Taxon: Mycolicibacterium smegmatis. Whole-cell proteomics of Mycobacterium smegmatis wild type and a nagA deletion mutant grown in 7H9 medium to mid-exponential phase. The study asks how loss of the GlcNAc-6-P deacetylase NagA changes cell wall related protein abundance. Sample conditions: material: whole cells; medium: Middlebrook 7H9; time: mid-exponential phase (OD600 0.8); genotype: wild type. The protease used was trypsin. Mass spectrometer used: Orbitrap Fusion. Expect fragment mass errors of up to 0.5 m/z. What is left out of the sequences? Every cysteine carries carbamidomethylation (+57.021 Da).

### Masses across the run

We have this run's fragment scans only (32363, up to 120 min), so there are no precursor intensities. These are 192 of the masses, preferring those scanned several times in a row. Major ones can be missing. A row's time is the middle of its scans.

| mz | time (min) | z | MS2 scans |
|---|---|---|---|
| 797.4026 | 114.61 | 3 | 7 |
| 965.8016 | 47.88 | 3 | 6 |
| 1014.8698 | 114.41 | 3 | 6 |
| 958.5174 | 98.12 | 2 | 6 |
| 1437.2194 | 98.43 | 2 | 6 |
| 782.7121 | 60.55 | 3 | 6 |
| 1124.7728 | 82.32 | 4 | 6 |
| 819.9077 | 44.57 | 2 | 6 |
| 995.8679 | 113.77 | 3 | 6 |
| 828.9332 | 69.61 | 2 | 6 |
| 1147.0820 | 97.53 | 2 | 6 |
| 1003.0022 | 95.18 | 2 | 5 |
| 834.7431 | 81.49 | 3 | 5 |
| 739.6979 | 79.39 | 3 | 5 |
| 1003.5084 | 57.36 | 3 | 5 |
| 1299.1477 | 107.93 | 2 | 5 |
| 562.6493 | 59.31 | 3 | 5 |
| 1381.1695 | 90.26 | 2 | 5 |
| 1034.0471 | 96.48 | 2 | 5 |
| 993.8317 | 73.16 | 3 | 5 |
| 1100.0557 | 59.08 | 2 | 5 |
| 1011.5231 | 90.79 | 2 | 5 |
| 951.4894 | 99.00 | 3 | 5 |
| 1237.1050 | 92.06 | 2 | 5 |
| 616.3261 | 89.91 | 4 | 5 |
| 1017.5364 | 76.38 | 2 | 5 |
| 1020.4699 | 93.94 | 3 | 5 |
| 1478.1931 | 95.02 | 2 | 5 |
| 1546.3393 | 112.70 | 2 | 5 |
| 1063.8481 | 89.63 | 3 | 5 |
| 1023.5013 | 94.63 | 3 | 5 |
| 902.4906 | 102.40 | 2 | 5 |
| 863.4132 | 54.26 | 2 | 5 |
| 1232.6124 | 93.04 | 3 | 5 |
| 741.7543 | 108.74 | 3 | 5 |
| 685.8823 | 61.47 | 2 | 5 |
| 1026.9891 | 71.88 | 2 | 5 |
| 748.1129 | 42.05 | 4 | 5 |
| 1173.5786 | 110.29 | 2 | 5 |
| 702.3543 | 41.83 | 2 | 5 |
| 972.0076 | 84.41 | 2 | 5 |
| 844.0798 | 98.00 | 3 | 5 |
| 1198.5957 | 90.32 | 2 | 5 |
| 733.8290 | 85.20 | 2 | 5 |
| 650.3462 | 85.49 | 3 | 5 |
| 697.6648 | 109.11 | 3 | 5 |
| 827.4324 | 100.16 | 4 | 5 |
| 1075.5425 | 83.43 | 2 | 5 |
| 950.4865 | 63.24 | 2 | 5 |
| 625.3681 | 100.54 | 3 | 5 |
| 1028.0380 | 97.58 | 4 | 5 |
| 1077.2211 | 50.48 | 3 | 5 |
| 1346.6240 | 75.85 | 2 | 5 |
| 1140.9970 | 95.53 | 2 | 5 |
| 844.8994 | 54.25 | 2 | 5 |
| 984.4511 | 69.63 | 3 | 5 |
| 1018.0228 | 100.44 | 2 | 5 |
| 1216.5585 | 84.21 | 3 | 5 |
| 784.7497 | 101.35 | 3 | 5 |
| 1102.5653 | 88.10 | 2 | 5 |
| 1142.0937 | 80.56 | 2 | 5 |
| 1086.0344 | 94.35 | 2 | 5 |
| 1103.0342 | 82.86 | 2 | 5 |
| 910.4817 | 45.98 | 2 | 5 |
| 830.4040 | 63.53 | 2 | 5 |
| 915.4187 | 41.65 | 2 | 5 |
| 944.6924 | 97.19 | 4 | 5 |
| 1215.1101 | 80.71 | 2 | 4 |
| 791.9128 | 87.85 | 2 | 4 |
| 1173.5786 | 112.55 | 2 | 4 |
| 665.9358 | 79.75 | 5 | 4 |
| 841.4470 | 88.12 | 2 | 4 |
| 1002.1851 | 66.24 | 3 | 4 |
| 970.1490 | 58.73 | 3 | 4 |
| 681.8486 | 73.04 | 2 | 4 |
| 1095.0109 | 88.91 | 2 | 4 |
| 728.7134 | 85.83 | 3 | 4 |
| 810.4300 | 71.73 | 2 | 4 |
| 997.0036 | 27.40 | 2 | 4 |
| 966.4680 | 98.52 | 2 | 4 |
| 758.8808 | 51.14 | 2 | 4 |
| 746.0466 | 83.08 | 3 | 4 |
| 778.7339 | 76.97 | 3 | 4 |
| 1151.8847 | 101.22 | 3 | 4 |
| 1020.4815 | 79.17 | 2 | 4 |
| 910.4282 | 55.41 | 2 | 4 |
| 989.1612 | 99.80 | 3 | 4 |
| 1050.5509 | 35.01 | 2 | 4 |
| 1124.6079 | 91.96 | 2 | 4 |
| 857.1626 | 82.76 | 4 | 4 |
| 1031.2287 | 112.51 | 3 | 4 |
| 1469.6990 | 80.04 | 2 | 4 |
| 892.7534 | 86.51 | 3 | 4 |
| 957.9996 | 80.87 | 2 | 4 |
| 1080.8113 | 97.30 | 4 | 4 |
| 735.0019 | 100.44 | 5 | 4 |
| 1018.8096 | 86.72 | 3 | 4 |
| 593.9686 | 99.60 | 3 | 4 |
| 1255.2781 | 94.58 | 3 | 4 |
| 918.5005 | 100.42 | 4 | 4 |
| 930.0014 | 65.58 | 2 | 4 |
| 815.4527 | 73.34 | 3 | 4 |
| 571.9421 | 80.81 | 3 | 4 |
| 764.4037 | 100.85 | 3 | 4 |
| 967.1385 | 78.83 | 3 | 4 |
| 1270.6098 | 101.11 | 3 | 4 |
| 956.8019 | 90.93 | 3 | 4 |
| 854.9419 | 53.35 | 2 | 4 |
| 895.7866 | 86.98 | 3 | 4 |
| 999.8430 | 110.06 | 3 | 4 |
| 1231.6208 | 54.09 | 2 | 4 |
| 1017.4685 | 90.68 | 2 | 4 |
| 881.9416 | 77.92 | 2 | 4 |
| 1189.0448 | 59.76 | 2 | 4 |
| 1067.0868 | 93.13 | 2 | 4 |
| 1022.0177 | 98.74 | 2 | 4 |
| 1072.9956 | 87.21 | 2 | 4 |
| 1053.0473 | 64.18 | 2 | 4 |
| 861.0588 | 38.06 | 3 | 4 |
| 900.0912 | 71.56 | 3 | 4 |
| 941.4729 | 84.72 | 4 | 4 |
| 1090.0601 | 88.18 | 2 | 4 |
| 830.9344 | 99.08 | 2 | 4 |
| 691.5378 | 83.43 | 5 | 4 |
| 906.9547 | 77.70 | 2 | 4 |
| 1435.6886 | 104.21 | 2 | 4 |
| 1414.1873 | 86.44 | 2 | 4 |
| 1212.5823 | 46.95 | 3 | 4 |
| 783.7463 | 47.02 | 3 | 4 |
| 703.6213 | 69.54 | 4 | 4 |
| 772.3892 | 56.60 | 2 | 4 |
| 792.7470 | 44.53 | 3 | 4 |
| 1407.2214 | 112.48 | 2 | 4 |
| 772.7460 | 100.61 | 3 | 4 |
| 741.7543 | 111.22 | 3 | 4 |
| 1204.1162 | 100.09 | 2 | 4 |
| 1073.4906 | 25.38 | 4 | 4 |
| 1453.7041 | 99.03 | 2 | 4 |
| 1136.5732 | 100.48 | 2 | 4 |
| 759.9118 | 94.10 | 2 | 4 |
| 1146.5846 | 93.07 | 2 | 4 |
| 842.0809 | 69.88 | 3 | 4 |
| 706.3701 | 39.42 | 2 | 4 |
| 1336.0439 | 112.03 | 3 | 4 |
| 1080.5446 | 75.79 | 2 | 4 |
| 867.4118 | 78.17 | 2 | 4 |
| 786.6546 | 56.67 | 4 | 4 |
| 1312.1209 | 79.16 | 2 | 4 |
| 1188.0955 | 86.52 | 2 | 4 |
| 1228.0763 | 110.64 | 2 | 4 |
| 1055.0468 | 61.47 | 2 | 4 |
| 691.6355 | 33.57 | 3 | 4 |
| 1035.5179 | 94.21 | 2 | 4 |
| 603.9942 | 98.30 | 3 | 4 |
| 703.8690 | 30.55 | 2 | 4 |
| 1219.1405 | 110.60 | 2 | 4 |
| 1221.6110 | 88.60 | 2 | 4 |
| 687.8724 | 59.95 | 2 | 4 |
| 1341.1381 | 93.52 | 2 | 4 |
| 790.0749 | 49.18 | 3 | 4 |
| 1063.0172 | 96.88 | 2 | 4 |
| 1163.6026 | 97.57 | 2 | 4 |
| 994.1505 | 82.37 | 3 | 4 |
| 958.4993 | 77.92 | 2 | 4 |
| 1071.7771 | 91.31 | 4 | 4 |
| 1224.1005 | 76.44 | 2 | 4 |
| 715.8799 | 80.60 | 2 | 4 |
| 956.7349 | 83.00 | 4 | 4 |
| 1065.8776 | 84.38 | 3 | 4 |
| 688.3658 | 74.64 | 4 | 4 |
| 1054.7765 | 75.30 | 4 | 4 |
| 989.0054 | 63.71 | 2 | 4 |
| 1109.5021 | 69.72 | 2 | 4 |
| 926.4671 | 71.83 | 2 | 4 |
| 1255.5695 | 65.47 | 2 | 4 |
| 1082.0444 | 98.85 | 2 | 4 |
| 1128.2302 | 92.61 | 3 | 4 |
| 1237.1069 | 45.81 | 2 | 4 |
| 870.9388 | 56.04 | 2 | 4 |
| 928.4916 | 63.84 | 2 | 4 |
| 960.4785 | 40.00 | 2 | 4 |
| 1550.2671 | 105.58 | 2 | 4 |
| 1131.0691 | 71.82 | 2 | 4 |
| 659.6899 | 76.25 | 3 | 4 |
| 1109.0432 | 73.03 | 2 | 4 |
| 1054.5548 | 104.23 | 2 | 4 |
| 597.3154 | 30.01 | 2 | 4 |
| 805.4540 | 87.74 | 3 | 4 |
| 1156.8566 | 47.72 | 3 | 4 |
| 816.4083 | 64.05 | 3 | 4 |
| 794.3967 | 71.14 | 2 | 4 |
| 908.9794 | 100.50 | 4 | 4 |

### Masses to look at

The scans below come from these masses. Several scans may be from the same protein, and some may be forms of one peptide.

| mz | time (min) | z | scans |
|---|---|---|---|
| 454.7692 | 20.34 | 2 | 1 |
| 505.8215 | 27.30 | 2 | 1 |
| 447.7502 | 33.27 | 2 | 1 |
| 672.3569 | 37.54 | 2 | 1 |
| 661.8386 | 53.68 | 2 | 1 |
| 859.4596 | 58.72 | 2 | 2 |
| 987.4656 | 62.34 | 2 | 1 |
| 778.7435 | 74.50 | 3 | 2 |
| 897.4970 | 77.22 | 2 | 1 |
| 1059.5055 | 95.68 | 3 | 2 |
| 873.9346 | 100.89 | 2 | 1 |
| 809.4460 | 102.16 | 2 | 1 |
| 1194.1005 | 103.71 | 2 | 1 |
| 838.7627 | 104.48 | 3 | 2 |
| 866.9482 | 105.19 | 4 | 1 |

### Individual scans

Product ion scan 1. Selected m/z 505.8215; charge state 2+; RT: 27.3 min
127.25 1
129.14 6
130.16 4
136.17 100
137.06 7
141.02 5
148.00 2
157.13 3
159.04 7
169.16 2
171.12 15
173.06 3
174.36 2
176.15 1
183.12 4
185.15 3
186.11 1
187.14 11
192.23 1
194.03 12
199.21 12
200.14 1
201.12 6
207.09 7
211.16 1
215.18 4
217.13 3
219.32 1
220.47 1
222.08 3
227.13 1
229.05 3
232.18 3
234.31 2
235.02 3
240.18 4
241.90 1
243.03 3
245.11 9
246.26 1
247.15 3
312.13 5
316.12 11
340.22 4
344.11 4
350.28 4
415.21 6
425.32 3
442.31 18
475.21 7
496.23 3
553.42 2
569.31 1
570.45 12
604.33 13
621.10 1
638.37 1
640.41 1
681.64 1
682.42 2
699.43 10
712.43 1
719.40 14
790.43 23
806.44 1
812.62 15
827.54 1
Call: VVLEKPIGR
Est. probability: 99%
Source protein: Glucose-6-phosphate 1-dehydrogenase (zwf, A0QP90)
Peak assignments:
mz,ion
232.18,y(2)
442.31,y(4)
570.45,y(5)
699.43,y(6)
350.28,y(6)^2
812.62,y(7)
199.21,b(2)
312.13,b(3)
157.13,y(1)-H2O
215.18,y(2)-NH3
425.32,y(4)-NH3
553.42,y(5)-NH3
171.12,a(2)

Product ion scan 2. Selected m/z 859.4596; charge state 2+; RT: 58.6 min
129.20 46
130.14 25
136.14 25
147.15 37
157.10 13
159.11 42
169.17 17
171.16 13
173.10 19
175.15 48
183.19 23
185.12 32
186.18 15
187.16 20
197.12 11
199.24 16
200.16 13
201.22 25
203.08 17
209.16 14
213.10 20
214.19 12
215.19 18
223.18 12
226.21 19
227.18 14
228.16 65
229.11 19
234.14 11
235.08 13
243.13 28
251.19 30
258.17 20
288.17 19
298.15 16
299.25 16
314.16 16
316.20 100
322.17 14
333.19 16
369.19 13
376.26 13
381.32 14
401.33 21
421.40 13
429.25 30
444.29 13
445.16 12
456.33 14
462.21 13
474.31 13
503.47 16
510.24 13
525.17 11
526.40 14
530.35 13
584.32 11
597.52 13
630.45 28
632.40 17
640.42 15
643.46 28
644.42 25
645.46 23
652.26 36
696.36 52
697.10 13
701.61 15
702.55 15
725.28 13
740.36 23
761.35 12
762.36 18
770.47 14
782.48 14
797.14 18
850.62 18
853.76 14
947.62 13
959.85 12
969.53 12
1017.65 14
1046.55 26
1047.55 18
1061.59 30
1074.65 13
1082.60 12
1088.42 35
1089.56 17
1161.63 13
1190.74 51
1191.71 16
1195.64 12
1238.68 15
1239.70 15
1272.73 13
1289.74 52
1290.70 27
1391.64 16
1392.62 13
Call: SDIIVENFRPGTLEK
Est. probability: 99%
Source protein: CAIB/BAIF family protein (MSMEG_2073, A0QU46)
Peak assignments:
mz,ion
147.15,y(1)
644.42,y(6)
947.62,y(8)
474.31,y(8)^2
1061.59,y(9)
1190.74,y(10)
1289.74,y(11)
203.08,b(2)
316.20,b(3)
429.25,b(4)
1074.65,b(9)
129.20,y(1)-H2O
258.17,y(2)-H2O
530.35,y(5)-NH3
782.48,y(7)-H2O
1272.73,y(11)-NH3
185.12,b(2)-H2O
298.15,b(3)-H2O
510.24,b(5)-H2O
175.15,a(2)
288.17,a(3)
401.33,a(4)
850.62,p-H2O^2
1191.71,y(10) iso1
1290.70,y(11) iso1

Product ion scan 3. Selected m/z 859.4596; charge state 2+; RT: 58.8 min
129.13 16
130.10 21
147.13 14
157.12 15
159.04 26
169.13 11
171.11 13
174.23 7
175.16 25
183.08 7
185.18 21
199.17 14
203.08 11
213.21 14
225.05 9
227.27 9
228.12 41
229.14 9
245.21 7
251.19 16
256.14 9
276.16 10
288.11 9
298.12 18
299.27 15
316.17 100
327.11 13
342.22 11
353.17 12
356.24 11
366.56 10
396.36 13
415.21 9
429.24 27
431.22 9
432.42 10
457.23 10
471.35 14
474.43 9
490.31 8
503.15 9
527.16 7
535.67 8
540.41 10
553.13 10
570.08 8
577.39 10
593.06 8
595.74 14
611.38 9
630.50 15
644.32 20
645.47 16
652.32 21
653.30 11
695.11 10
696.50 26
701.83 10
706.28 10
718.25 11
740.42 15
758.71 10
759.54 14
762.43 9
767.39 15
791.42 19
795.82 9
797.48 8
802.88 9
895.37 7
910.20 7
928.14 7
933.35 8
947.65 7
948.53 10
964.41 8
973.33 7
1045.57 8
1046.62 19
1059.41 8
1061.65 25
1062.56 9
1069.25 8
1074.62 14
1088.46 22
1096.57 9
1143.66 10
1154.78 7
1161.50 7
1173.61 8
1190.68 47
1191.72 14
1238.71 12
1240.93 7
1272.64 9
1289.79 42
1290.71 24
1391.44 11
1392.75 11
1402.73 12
Same precursor as scan 2 and at about the same time. The peaks in common include that scan's b(9), y(1), y(6), y(8), y(8)^2, y(9), y(10) and y(11).
Call: SDIIVENFRPGTLEK
Est. probability: 99%
Source protein: CAIB/BAIF family protein (MSMEG_2073, A0QU46)
Peak assignments:
mz,ion
147.13,y(1)
276.16,y(2)
490.31,y(4)
644.32,y(6)
947.65,y(8)
474.43,y(8)^2
1061.65,y(9)
1190.68,y(10)
1289.79,y(11)
1402.73,y(12)
758.71,y(13)^2
203.08,b(2)
316.17,b(3)
429.24,b(4)
1074.62,b(9)
129.13,y(1)-H2O
130.10,y(1)-NH3
1173.61,y(10)-NH3
185.18,b(2)-H2O
298.12,b(3)-H2O
175.16,a(2)
288.11,a(3)
1046.62,a(9)
1143.66,a(10)
1062.56,y(9) iso1
1191.72,y(10) iso1
1290.71,y(11) iso1

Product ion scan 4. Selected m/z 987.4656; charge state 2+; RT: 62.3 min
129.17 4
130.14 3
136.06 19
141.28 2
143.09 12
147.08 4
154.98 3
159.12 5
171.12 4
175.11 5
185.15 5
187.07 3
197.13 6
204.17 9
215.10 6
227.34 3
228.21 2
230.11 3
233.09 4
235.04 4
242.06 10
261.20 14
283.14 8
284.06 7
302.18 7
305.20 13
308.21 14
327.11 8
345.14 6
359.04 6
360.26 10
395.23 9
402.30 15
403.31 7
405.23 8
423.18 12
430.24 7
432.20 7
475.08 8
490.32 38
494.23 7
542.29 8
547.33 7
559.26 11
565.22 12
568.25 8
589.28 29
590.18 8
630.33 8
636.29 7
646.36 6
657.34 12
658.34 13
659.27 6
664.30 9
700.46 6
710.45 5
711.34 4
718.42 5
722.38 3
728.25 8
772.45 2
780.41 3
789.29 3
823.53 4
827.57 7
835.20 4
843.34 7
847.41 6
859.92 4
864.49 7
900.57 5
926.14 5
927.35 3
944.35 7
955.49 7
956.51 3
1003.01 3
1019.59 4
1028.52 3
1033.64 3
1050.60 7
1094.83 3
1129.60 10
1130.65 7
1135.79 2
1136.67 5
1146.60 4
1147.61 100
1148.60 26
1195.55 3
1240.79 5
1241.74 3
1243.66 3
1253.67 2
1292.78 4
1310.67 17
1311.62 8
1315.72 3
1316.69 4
Call: AAVDSGYYPGQFQVGQTGK with an M+1 precursor
Est. probability: 85%
Source protein: Electron transfer flavoprotein alpha-subunit (etfA, I7FZT6)
Peak assignments:
mz,ion
147.08,y(1)
204.17,y(2)
305.20,y(3)
490.32,y(5)
589.28,y(6)
864.49,y(8)
1146.60,y(11)
143.09,b(2)
242.06,b(3)
664.30,b(7)
129.17,y(1)-H2O
187.07,y(2)-NH3
700.46,y(7)-NH3
847.41,y(8)-NH3
1129.60,y(11)-NH3
636.29,a(7)
136.06,imm(Y)
590.18,y(6) iso1
1130.65,y(11)-NH3 iso1

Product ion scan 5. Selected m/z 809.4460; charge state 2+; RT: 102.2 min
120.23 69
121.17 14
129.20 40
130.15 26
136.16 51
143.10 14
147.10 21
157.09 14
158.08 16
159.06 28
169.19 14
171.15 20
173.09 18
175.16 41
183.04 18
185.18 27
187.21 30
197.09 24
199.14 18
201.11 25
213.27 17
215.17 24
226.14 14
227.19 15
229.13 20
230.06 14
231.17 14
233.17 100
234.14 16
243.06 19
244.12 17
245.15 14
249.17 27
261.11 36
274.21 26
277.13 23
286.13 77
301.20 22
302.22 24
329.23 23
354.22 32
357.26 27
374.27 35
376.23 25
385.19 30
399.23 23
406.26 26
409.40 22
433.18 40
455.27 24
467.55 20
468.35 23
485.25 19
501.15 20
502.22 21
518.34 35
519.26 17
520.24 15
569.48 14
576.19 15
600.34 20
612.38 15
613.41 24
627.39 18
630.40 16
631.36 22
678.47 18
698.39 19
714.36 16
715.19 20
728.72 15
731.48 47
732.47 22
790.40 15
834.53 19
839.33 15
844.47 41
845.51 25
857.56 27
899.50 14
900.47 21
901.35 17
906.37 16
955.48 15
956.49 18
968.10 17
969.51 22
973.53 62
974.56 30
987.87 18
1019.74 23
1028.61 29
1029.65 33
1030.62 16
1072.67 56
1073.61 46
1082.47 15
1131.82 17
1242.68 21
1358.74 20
Call: FLDGLVELTQQNLK
Est. probability: 99%
Source protein: Xylitol-binding protein (xypA, A0QYB3)
Peak assignments:
mz,ion
147.10,y(1)
374.27,y(3)
502.22,y(4)
630.40,y(5)
731.48,y(6)
844.47,y(7)
973.53,y(8)
1072.67,y(9)
1242.68,y(11)
261.11,b(2)
376.23,b(3)
433.18,b(4)
1358.74,b(12)
129.20,y(1)-H2O
357.26,y(3)-NH3
485.25,y(4)-NH3
612.38,y(5)-H2O
714.36,y(6)-NH3
955.48,y(8)-H2O
956.49,y(8)-NH3
243.06,b(2)-H2O
627.39,b(6)-H2O
233.17,a(2)
518.34,a(5)
732.47,y(6) iso1
845.51,y(7) iso1
974.56,y(8) iso1
1073.61,y(9) iso1

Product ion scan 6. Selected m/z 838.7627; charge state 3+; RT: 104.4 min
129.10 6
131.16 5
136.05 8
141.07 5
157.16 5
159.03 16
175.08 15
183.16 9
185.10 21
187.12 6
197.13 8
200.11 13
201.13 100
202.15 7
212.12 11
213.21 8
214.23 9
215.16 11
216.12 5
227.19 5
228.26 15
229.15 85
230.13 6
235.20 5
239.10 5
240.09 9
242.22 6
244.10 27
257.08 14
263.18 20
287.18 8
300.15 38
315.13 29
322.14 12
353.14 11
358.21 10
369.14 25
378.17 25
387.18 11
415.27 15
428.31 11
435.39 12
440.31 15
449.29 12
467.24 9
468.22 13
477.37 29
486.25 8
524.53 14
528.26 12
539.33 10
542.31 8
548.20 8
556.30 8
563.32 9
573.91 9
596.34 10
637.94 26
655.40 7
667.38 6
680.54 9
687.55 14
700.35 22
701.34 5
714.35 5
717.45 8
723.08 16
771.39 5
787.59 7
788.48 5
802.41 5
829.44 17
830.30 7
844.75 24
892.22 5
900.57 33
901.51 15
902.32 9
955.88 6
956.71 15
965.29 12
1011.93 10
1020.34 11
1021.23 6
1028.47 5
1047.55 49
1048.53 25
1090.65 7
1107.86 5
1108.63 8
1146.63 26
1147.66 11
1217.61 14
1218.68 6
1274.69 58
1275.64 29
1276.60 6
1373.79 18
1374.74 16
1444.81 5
Call: DLASAQQINEAVGAVFAEHQIFR
Est. probability: 99%
Source protein: Glucose-6-phosphate 1-dehydrogenase (zwf, A0QP90)
Peak assignments:
mz,ion
175.08,y(1)
322.14,y(2)
435.39,y(3)
563.32,y(4)
700.35,y(5)
829.44,y(6)
415.27,y(6)^2
900.57,y(7)
1047.55,y(8)
524.53,y(8)^2
1146.63,y(9)
573.91,y(9)^2
1217.61,y(10)
1274.69,y(11)
637.94,y(11)^2
1373.79,y(12)
687.55,y(12)^2
1444.81,y(13)
723.08,y(13)^2
787.59,y(14)^2
844.75,y(15)^2
965.29,y(17)^2
229.15,b(2)
300.15,b(3)
387.18,b(4)
714.35,b(7)
157.16,y(1)-H2O
369.14,b(4)-H2O
440.31,b(5)-H2O
201.13,a(2)
701.34,y(5) iso1
830.30,y(6) iso1
901.51,y(7) iso1
1048.53,y(8) iso1
1147.66,y(9) iso1
1218.68,y(10) iso1
1275.64,y(11) iso1
1374.74,y(12) iso1

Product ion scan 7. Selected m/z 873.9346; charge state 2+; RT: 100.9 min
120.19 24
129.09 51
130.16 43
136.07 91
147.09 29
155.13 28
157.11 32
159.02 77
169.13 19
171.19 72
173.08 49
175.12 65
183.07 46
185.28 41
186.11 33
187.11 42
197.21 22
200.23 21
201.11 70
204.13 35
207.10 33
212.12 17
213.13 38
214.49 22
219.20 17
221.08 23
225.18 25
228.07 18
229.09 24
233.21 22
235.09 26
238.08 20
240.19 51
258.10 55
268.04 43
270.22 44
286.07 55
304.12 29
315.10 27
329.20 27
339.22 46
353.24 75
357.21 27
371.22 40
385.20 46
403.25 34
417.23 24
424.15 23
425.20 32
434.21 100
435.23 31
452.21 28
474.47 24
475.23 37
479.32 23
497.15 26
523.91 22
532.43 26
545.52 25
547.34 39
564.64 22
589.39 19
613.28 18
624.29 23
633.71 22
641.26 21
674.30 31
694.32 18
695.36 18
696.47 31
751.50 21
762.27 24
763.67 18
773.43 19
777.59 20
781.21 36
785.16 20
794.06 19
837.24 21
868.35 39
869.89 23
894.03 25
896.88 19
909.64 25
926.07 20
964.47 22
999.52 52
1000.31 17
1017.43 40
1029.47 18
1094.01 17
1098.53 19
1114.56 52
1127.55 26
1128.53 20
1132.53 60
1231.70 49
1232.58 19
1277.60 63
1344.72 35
Call: IGVTVYDMSSFITEGK
Est. probability: 99%
Source protein: Xylitol-binding protein (xypA, A0QYB3)
Peak assignments:
mz,ion
147.09,y(1)
204.13,y(2)
434.21,y(4)
547.34,y(5)
694.32,y(6)
868.35,y(8)
999.52,y(9)
1114.56,y(10)
1277.60,y(11)
171.19,b(2)
270.22,b(3)
371.22,b(4)
129.09,y(1)-H2O
417.23,y(4)-NH3
353.24,b(4)-H2O
120.19,imm(F)
136.07,imm(Y)
435.23,y(4) iso1

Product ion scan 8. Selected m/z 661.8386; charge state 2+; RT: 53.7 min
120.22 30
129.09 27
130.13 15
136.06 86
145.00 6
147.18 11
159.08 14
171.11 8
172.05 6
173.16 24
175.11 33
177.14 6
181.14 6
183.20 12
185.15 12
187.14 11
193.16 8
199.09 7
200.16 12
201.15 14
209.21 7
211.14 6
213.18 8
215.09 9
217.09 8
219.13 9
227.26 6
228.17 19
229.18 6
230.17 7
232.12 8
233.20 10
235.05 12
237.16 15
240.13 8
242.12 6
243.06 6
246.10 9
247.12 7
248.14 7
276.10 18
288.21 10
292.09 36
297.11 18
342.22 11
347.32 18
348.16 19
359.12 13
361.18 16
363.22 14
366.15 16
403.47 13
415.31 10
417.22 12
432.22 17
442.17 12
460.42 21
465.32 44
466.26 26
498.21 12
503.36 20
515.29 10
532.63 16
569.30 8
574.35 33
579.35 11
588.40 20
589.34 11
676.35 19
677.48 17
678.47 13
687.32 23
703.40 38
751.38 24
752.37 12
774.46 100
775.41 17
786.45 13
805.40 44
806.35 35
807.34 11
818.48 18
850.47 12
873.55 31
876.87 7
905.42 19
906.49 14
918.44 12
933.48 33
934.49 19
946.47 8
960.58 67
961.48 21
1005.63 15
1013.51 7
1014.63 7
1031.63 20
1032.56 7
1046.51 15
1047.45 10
Call: AGYASVAEAASGLR
Est. probability: 99%
Source protein: CAIB/BAIF family protein (MSMEG_2073, A0QU46)
Peak assignments:
mz,ion
175.11,y(1)
288.21,y(2)
503.36,y(5)
574.35,y(6)
703.40,y(7)
774.46,y(8)
873.55,y(9)
960.58,y(10)
1031.63,y(11)
129.09,b(2)
292.09,b(3)
363.22,b(4)
415.31,y(4)-NH3
1013.51,y(11)-H2O
432.22,b(5)-H2O or y(4)
136.06,imm(Y)
775.41,y(8) iso1
961.48,y(10) iso1
1032.56,y(11) iso1

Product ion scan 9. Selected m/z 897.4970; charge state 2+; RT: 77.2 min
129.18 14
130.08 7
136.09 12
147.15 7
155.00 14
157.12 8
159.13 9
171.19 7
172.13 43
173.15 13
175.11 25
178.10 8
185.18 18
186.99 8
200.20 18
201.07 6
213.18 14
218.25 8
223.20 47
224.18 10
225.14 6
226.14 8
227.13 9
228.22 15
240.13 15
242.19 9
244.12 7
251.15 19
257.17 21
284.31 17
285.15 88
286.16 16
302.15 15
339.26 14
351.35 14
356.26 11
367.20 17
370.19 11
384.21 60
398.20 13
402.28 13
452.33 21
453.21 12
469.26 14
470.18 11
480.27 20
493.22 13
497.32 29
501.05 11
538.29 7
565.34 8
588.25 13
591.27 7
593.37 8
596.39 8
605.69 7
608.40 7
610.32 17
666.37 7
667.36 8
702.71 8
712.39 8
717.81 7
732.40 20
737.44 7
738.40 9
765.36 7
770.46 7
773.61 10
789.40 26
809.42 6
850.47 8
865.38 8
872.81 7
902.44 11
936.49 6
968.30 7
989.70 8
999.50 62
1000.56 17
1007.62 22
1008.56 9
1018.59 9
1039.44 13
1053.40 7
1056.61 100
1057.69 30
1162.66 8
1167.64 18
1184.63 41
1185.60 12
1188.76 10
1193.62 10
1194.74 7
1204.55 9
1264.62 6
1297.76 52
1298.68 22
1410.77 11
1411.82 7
Call: GNIVILQGPLGGSGEINR
Est. probability: 99%
Source protein: Xylitol-binding protein (xypA, A0QYB3)
Peak assignments:
mz,ion
175.11,y(1)
402.28,y(3)
588.25,y(5)
732.40,y(7)
789.40,y(8)
902.44,y(9)
999.50,y(10)
1056.61,y(11)
1184.63,y(12)
1297.76,y(13)
1410.77,y(14)
172.13,b(2)
285.15,b(3)
384.21,b(4)
497.32,b(5)
610.32,b(6)
738.40,b(7)
157.12,y(1)-H2O
155.00,b(2)-NH3
367.20,b(4)-NH3
480.27,b(5)-NH3
593.37,b(6)-NH3
1188.76,b(13)-H2O
257.17,a(3)
356.26,a(4)
469.26,a(5)
1000.56,y(10) iso1
1057.69,y(11) iso1
1185.60,y(12) iso1
1298.68,y(13) iso1
1411.82,y(14) iso1

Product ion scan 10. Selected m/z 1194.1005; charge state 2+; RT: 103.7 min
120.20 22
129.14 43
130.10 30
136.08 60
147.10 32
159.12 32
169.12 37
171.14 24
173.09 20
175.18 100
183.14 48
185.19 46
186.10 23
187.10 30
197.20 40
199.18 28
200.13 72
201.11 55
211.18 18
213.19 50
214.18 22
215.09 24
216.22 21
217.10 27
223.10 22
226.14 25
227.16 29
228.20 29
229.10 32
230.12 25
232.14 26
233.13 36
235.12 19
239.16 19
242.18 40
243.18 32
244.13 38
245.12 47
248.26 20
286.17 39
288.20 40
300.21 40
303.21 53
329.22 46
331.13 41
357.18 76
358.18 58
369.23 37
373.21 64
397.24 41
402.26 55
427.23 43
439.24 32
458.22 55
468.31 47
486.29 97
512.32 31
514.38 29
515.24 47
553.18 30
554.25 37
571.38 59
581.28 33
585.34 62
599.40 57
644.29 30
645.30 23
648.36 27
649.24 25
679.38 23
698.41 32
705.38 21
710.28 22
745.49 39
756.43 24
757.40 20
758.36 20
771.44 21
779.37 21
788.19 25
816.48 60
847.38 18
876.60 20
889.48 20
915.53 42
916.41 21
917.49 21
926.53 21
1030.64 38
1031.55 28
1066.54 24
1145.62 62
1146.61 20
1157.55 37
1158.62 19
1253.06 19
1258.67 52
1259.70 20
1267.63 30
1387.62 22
Call: LGADEIVNSTEIDDVATEIVQR
Est. probability: 99%
Source protein: Alcohol dehydrogenase (MSMEG_2048, A0QU20)
Peak assignments:
mz,ion
175.18,y(1)
303.21,y(2)
402.26,y(3)
515.24,y(4)
644.29,y(5)
745.49,y(6)
816.48,y(7)
915.53,y(8)
1030.64,y(9)
1145.62,y(10)
1258.67,y(11)
1387.62,y(12)
171.14,b(2)
242.18,b(3)
357.18,b(4)
486.29,b(5)
599.40,b(6)
698.41,b(7)
581.28,b(6)-H2O
329.22,a(4)
571.38,a(6)
916.41,y(8) iso1
1031.55,y(9) iso1
1146.61,y(10) iso1
1259.70,y(11) iso1

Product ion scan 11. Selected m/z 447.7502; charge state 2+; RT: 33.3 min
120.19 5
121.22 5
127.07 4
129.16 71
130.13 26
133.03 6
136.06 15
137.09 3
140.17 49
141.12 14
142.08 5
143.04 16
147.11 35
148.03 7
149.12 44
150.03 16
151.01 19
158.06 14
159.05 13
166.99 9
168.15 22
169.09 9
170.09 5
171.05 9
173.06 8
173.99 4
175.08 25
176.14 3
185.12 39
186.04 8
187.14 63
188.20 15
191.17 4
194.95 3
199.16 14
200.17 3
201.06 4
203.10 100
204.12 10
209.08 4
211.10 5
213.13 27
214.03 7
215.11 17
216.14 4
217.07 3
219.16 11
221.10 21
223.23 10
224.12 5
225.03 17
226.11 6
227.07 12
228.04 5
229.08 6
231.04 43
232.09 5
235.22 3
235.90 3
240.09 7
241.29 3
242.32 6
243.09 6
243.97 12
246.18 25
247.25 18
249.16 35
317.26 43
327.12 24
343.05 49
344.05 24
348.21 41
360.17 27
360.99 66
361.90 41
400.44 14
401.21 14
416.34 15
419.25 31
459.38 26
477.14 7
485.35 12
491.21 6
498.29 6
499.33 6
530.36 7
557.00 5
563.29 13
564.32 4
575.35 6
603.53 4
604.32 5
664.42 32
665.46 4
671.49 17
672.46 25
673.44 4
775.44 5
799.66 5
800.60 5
Call: TETFVAVK
Est. probability: 99%
Source protein: Glucose-6-phosphate 1-dehydrogenase (zwf, A0QP90)
Peak assignments:
mz,ion
147.11,y(1)
246.18,y(2)
317.26,y(3)
416.34,y(4)
563.29,y(5)
664.42,y(6)
231.04,b(2)
129.16,y(1)-H2O
775.44,y(7)-H2O
213.13,b(2)-H2O
203.10,a(2)
120.19,imm(F)
564.32,y(5) iso1
665.46,y(6) iso1

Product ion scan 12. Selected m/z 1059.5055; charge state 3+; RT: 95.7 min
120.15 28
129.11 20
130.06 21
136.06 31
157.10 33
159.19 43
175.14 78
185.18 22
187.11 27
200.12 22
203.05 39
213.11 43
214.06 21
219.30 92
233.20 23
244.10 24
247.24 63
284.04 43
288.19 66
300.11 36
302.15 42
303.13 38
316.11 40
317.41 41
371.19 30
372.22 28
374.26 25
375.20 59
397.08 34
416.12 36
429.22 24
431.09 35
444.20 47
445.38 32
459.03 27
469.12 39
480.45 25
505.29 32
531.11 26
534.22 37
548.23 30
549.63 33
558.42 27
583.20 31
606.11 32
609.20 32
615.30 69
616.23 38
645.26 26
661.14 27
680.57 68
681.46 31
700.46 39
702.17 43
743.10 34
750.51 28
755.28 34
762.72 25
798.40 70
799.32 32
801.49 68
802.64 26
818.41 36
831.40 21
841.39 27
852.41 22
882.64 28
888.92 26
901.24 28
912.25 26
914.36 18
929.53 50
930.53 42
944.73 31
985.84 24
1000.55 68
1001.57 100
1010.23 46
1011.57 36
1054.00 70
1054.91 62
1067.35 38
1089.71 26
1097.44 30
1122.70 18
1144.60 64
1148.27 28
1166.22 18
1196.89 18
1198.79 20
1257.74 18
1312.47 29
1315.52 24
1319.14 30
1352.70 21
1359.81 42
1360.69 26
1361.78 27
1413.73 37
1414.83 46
Call: FVSVDLTEPSDYAAVGDVLTSPDGGSGHDIR
Est. probability: 90%
Source protein: Glucose-6-phosphate 1-dehydrogenase (zwf, A0QP90)
Peak assignments:
mz,ion
175.14,y(1)
288.19,y(2)
371.19,y(7)^2
798.40,y(8)
1097.44,y(11)
841.39,y(17)^2
1315.52,y(26)^2
247.24,b(2)
548.23,b(5)
1319.14,b(27)^2
157.10,y(1)-H2O
120.15,imm(F)
136.06,imm(Y)
799.32,y(8) iso1

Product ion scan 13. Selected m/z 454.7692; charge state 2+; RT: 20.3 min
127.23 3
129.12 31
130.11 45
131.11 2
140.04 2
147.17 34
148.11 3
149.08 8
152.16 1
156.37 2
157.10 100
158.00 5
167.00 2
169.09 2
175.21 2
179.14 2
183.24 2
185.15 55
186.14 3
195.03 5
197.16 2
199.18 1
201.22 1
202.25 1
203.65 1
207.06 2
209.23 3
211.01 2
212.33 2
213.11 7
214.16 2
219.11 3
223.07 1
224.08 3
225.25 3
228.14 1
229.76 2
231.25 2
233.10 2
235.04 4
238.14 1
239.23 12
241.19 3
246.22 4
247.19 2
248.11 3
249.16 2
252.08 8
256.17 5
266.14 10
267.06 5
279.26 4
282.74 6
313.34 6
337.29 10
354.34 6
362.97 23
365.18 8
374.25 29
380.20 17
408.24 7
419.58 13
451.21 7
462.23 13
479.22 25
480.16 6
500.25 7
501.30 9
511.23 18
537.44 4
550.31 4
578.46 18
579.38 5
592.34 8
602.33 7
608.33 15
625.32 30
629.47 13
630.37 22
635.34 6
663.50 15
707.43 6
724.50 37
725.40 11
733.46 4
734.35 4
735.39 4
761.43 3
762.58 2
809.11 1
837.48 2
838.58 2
Call: ALVNHGAVK
Est. probability: 99%
Source protein: Alcohol dehydrogenase (MSMEG_2048, A0QU20)
Peak assignments:
mz,ion
147.17,y(1)
246.22,y(2)
374.25,y(4)
511.23,y(5)
625.32,y(6)
724.50,y(7)
362.97,y(7)^2
419.58,y(8)^2
185.15,b(2)
592.34,b(6)
663.50,b(7)
129.12,y(1)-H2O
130.11,y(1)-NH3
608.33,y(6)-NH3
707.43,y(7)-NH3
266.14,b(3)-H2O
380.20,b(4)-H2O
157.10,a(2)
635.34,a(7)
725.40,y(7) iso1

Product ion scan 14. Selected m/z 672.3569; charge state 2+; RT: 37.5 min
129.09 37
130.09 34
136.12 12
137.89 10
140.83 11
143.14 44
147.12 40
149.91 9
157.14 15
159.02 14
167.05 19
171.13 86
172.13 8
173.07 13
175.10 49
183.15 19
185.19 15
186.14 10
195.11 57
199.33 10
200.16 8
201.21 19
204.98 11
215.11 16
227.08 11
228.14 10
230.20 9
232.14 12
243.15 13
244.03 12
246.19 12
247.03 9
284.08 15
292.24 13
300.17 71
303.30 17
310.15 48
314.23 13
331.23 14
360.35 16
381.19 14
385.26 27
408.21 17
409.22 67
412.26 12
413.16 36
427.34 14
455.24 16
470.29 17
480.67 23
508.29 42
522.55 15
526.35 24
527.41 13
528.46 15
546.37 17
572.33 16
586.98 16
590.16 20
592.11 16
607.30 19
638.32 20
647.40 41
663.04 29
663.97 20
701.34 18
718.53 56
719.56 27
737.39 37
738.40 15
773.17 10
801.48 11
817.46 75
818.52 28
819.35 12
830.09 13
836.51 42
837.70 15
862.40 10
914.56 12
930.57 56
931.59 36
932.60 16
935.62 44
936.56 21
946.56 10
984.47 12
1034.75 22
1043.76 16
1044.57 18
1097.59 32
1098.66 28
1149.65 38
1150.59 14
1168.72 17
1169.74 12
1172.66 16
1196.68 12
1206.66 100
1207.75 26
Call: HGDVVVVNVSYR
Est. probability: 99%
Source protein: Carboxylic ester hydrolase (MSMEI_6139, I7GGB1)
Peak assignments:
mz,ion
175.10,y(1)
638.32,y(5)
737.39,y(6)
836.51,y(7)
935.62,y(8)
1034.75,y(9)
1149.65,y(10)
1206.66,y(11)
195.11,b(2)
310.15,b(3)
409.22,b(4)
508.29,b(5)
607.30,b(6)
157.14,y(1)-H2O
408.21,y(3)-NH3
167.05,a(2)
381.19,a(4)
136.12,imm(Y)
738.40,y(6) iso1
837.70,y(7) iso1
936.56,y(8) iso1
1150.59,y(10) iso1
1207.75,y(11) iso1

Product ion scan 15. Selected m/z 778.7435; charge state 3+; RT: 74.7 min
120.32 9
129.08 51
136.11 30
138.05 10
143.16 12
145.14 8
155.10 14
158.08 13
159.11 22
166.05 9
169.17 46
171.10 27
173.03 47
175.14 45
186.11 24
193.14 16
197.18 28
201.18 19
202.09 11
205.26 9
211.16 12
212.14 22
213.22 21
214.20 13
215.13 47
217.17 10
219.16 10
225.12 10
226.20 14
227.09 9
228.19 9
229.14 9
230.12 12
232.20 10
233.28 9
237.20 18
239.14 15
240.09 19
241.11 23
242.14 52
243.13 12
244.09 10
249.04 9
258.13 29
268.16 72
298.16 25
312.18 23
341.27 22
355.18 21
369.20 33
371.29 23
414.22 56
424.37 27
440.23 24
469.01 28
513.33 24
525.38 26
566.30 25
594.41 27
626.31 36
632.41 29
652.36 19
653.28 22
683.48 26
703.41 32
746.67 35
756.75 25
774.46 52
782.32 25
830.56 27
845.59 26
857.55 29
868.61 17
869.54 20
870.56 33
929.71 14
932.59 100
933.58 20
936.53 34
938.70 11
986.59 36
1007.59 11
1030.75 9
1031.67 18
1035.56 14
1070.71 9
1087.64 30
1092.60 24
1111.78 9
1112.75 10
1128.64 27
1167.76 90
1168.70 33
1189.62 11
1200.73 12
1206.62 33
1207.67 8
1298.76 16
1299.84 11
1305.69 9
Call: TGGGAHIGVDAVGNPVSAAASVASLR
Est. probability: 99%
Source protein: Alcohol dehydrogenase (MSMEG_2048, A0QU20)
Peak assignments:
mz,ion
175.14,y(1)
632.41,y(6)
703.41,y(7)
774.46,y(8)
845.59,y(9)
932.59,y(10)
1128.64,y(12)
159.11,b(2)
241.11,b(6)^2
594.41,b(7)
936.53,b(11)
1035.56,b(12)
1092.60,b(13)
1206.62,b(14)
652.36,b(15)^2
158.08,y(1)-NH3
566.30,a(7)
1007.59,a(12)
1031.67,y(11) or y(22)^2
933.58,y(10) iso1
1207.67,b(14) iso1

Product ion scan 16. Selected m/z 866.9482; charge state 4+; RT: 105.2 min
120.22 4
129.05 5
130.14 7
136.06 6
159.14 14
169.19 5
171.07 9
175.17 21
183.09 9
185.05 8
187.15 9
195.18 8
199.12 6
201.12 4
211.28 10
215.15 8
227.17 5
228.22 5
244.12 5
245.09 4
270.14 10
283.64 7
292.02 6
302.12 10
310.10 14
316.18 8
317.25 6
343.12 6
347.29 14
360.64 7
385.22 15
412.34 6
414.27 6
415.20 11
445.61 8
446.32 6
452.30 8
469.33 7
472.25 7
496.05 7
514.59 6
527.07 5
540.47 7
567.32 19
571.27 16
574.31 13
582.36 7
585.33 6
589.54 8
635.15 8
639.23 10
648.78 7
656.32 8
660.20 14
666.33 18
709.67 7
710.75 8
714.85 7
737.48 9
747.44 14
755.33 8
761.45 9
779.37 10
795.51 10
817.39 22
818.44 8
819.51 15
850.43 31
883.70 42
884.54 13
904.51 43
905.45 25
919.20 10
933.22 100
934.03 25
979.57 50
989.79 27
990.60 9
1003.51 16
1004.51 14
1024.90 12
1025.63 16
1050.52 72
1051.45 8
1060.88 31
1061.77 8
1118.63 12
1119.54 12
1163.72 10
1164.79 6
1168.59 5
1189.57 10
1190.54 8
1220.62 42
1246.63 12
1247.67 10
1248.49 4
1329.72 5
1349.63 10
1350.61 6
Call: GHDPVQLPIIPGHEFAGVIAAVGADVSGWQVGDR
Est. probability: 99%
Source protein: Alcohol dehydrogenase (MSMEG_2048, A0QU20)
Peak assignments:
mz,ion
175.17,y(1)
347.29,y(3)
446.32,y(4)
574.31,y(5)
817.39,y(7)
904.51,y(8)
1003.51,y(9)
1118.63,y(10)
1189.57,y(11)
1246.63,y(12)
850.43,y(17)^2
195.18,b(2)
310.10,b(3)
747.44,b(7)
819.51,b(15)^2
883.70,b(17)^2
933.22,b(18)^2
989.79,b(19)^2
660.20,b(19)^3
1060.88,b(21)^2
120.22,imm(F)
159.14,imm(W)
818.44,y(7) iso1
905.45,y(8) iso1
1190.54,y(11) iso1
1247.67,y(12) iso1

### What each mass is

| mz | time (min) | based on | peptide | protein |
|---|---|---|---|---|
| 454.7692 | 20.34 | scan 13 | ALVNHGAVK | Alcohol dehydrogenase (A0QU20) |
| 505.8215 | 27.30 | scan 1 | VVLEKPIGR | zwf |
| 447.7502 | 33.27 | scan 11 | TETFVAVK | zwf |
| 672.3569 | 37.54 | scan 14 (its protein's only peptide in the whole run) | HGDVVVVNVSYR | Carboxylic ester hydrolase (I7GGB1) (rests on one peptide) |
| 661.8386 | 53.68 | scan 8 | AGYASVAEAASGLR | CAIB/BAIF family protein (A0QU46) |
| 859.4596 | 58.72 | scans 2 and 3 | SDIIVENFRPGTLEK | CAIB/BAIF family protein (A0QU46) |
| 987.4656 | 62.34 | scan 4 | AAVDSGYYPGQFQVGQTGK with an M+1 precursor | etfA |
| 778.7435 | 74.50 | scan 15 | TGGGAHIGVDAVGNPVSAAASVASLR | Alcohol dehydrogenase (A0QU20) |
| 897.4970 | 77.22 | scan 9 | GNIVILQGPLGGSGEINR | xypA |
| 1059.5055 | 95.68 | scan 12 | FVSVDLTEPSDYAAVGDVLTSPDGGSGHDIR | zwf |
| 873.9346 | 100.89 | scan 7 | IGVTVYDMSSFITEGK | xypA |
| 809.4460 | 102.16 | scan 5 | FLDGLVELTQQNLK | xypA |
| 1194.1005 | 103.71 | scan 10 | LGADEIVNSTEIDDVATEIVQR | Alcohol dehydrogenase (A0QU20) |
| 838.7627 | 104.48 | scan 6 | DLASAQQINEAVGAVFAEHQIFR | zwf |
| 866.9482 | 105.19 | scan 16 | GHDPVQLPIIPGHEFAGVIAAVGADVSGWQVGDR | Alcohol dehydrogenase (A0QU20) |

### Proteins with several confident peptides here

- Scans 1, 6, 11 and 12: 4 peptides of Glucose-6-phosphate 1-dehydrogenase (zwf, A0QP90). These scans cover residues 90-120, 150-181 and 319-326 of its 495 residues.
- Scans 2, 3 and 8: 2 peptides of CAIB/BAIF family protein (MSMEG_2073, A0QU46). These scans cover residues 91-105 and 138-151 of its 400 residues.
- Scans 5, 7 and 9: 3 peptides of Xylitol-binding protein (xypA, A0QYB3). These scans cover residues 37-52, 156-173 and 321-334 of its 349 residues.
- Scans 10, 13, 15 and 16: 4 peptides of Alcohol dehydrogenase (MSMEG_2048, A0QU20). These scans cover residues 47-80, 155-163 and 207-254 of its 344 residues.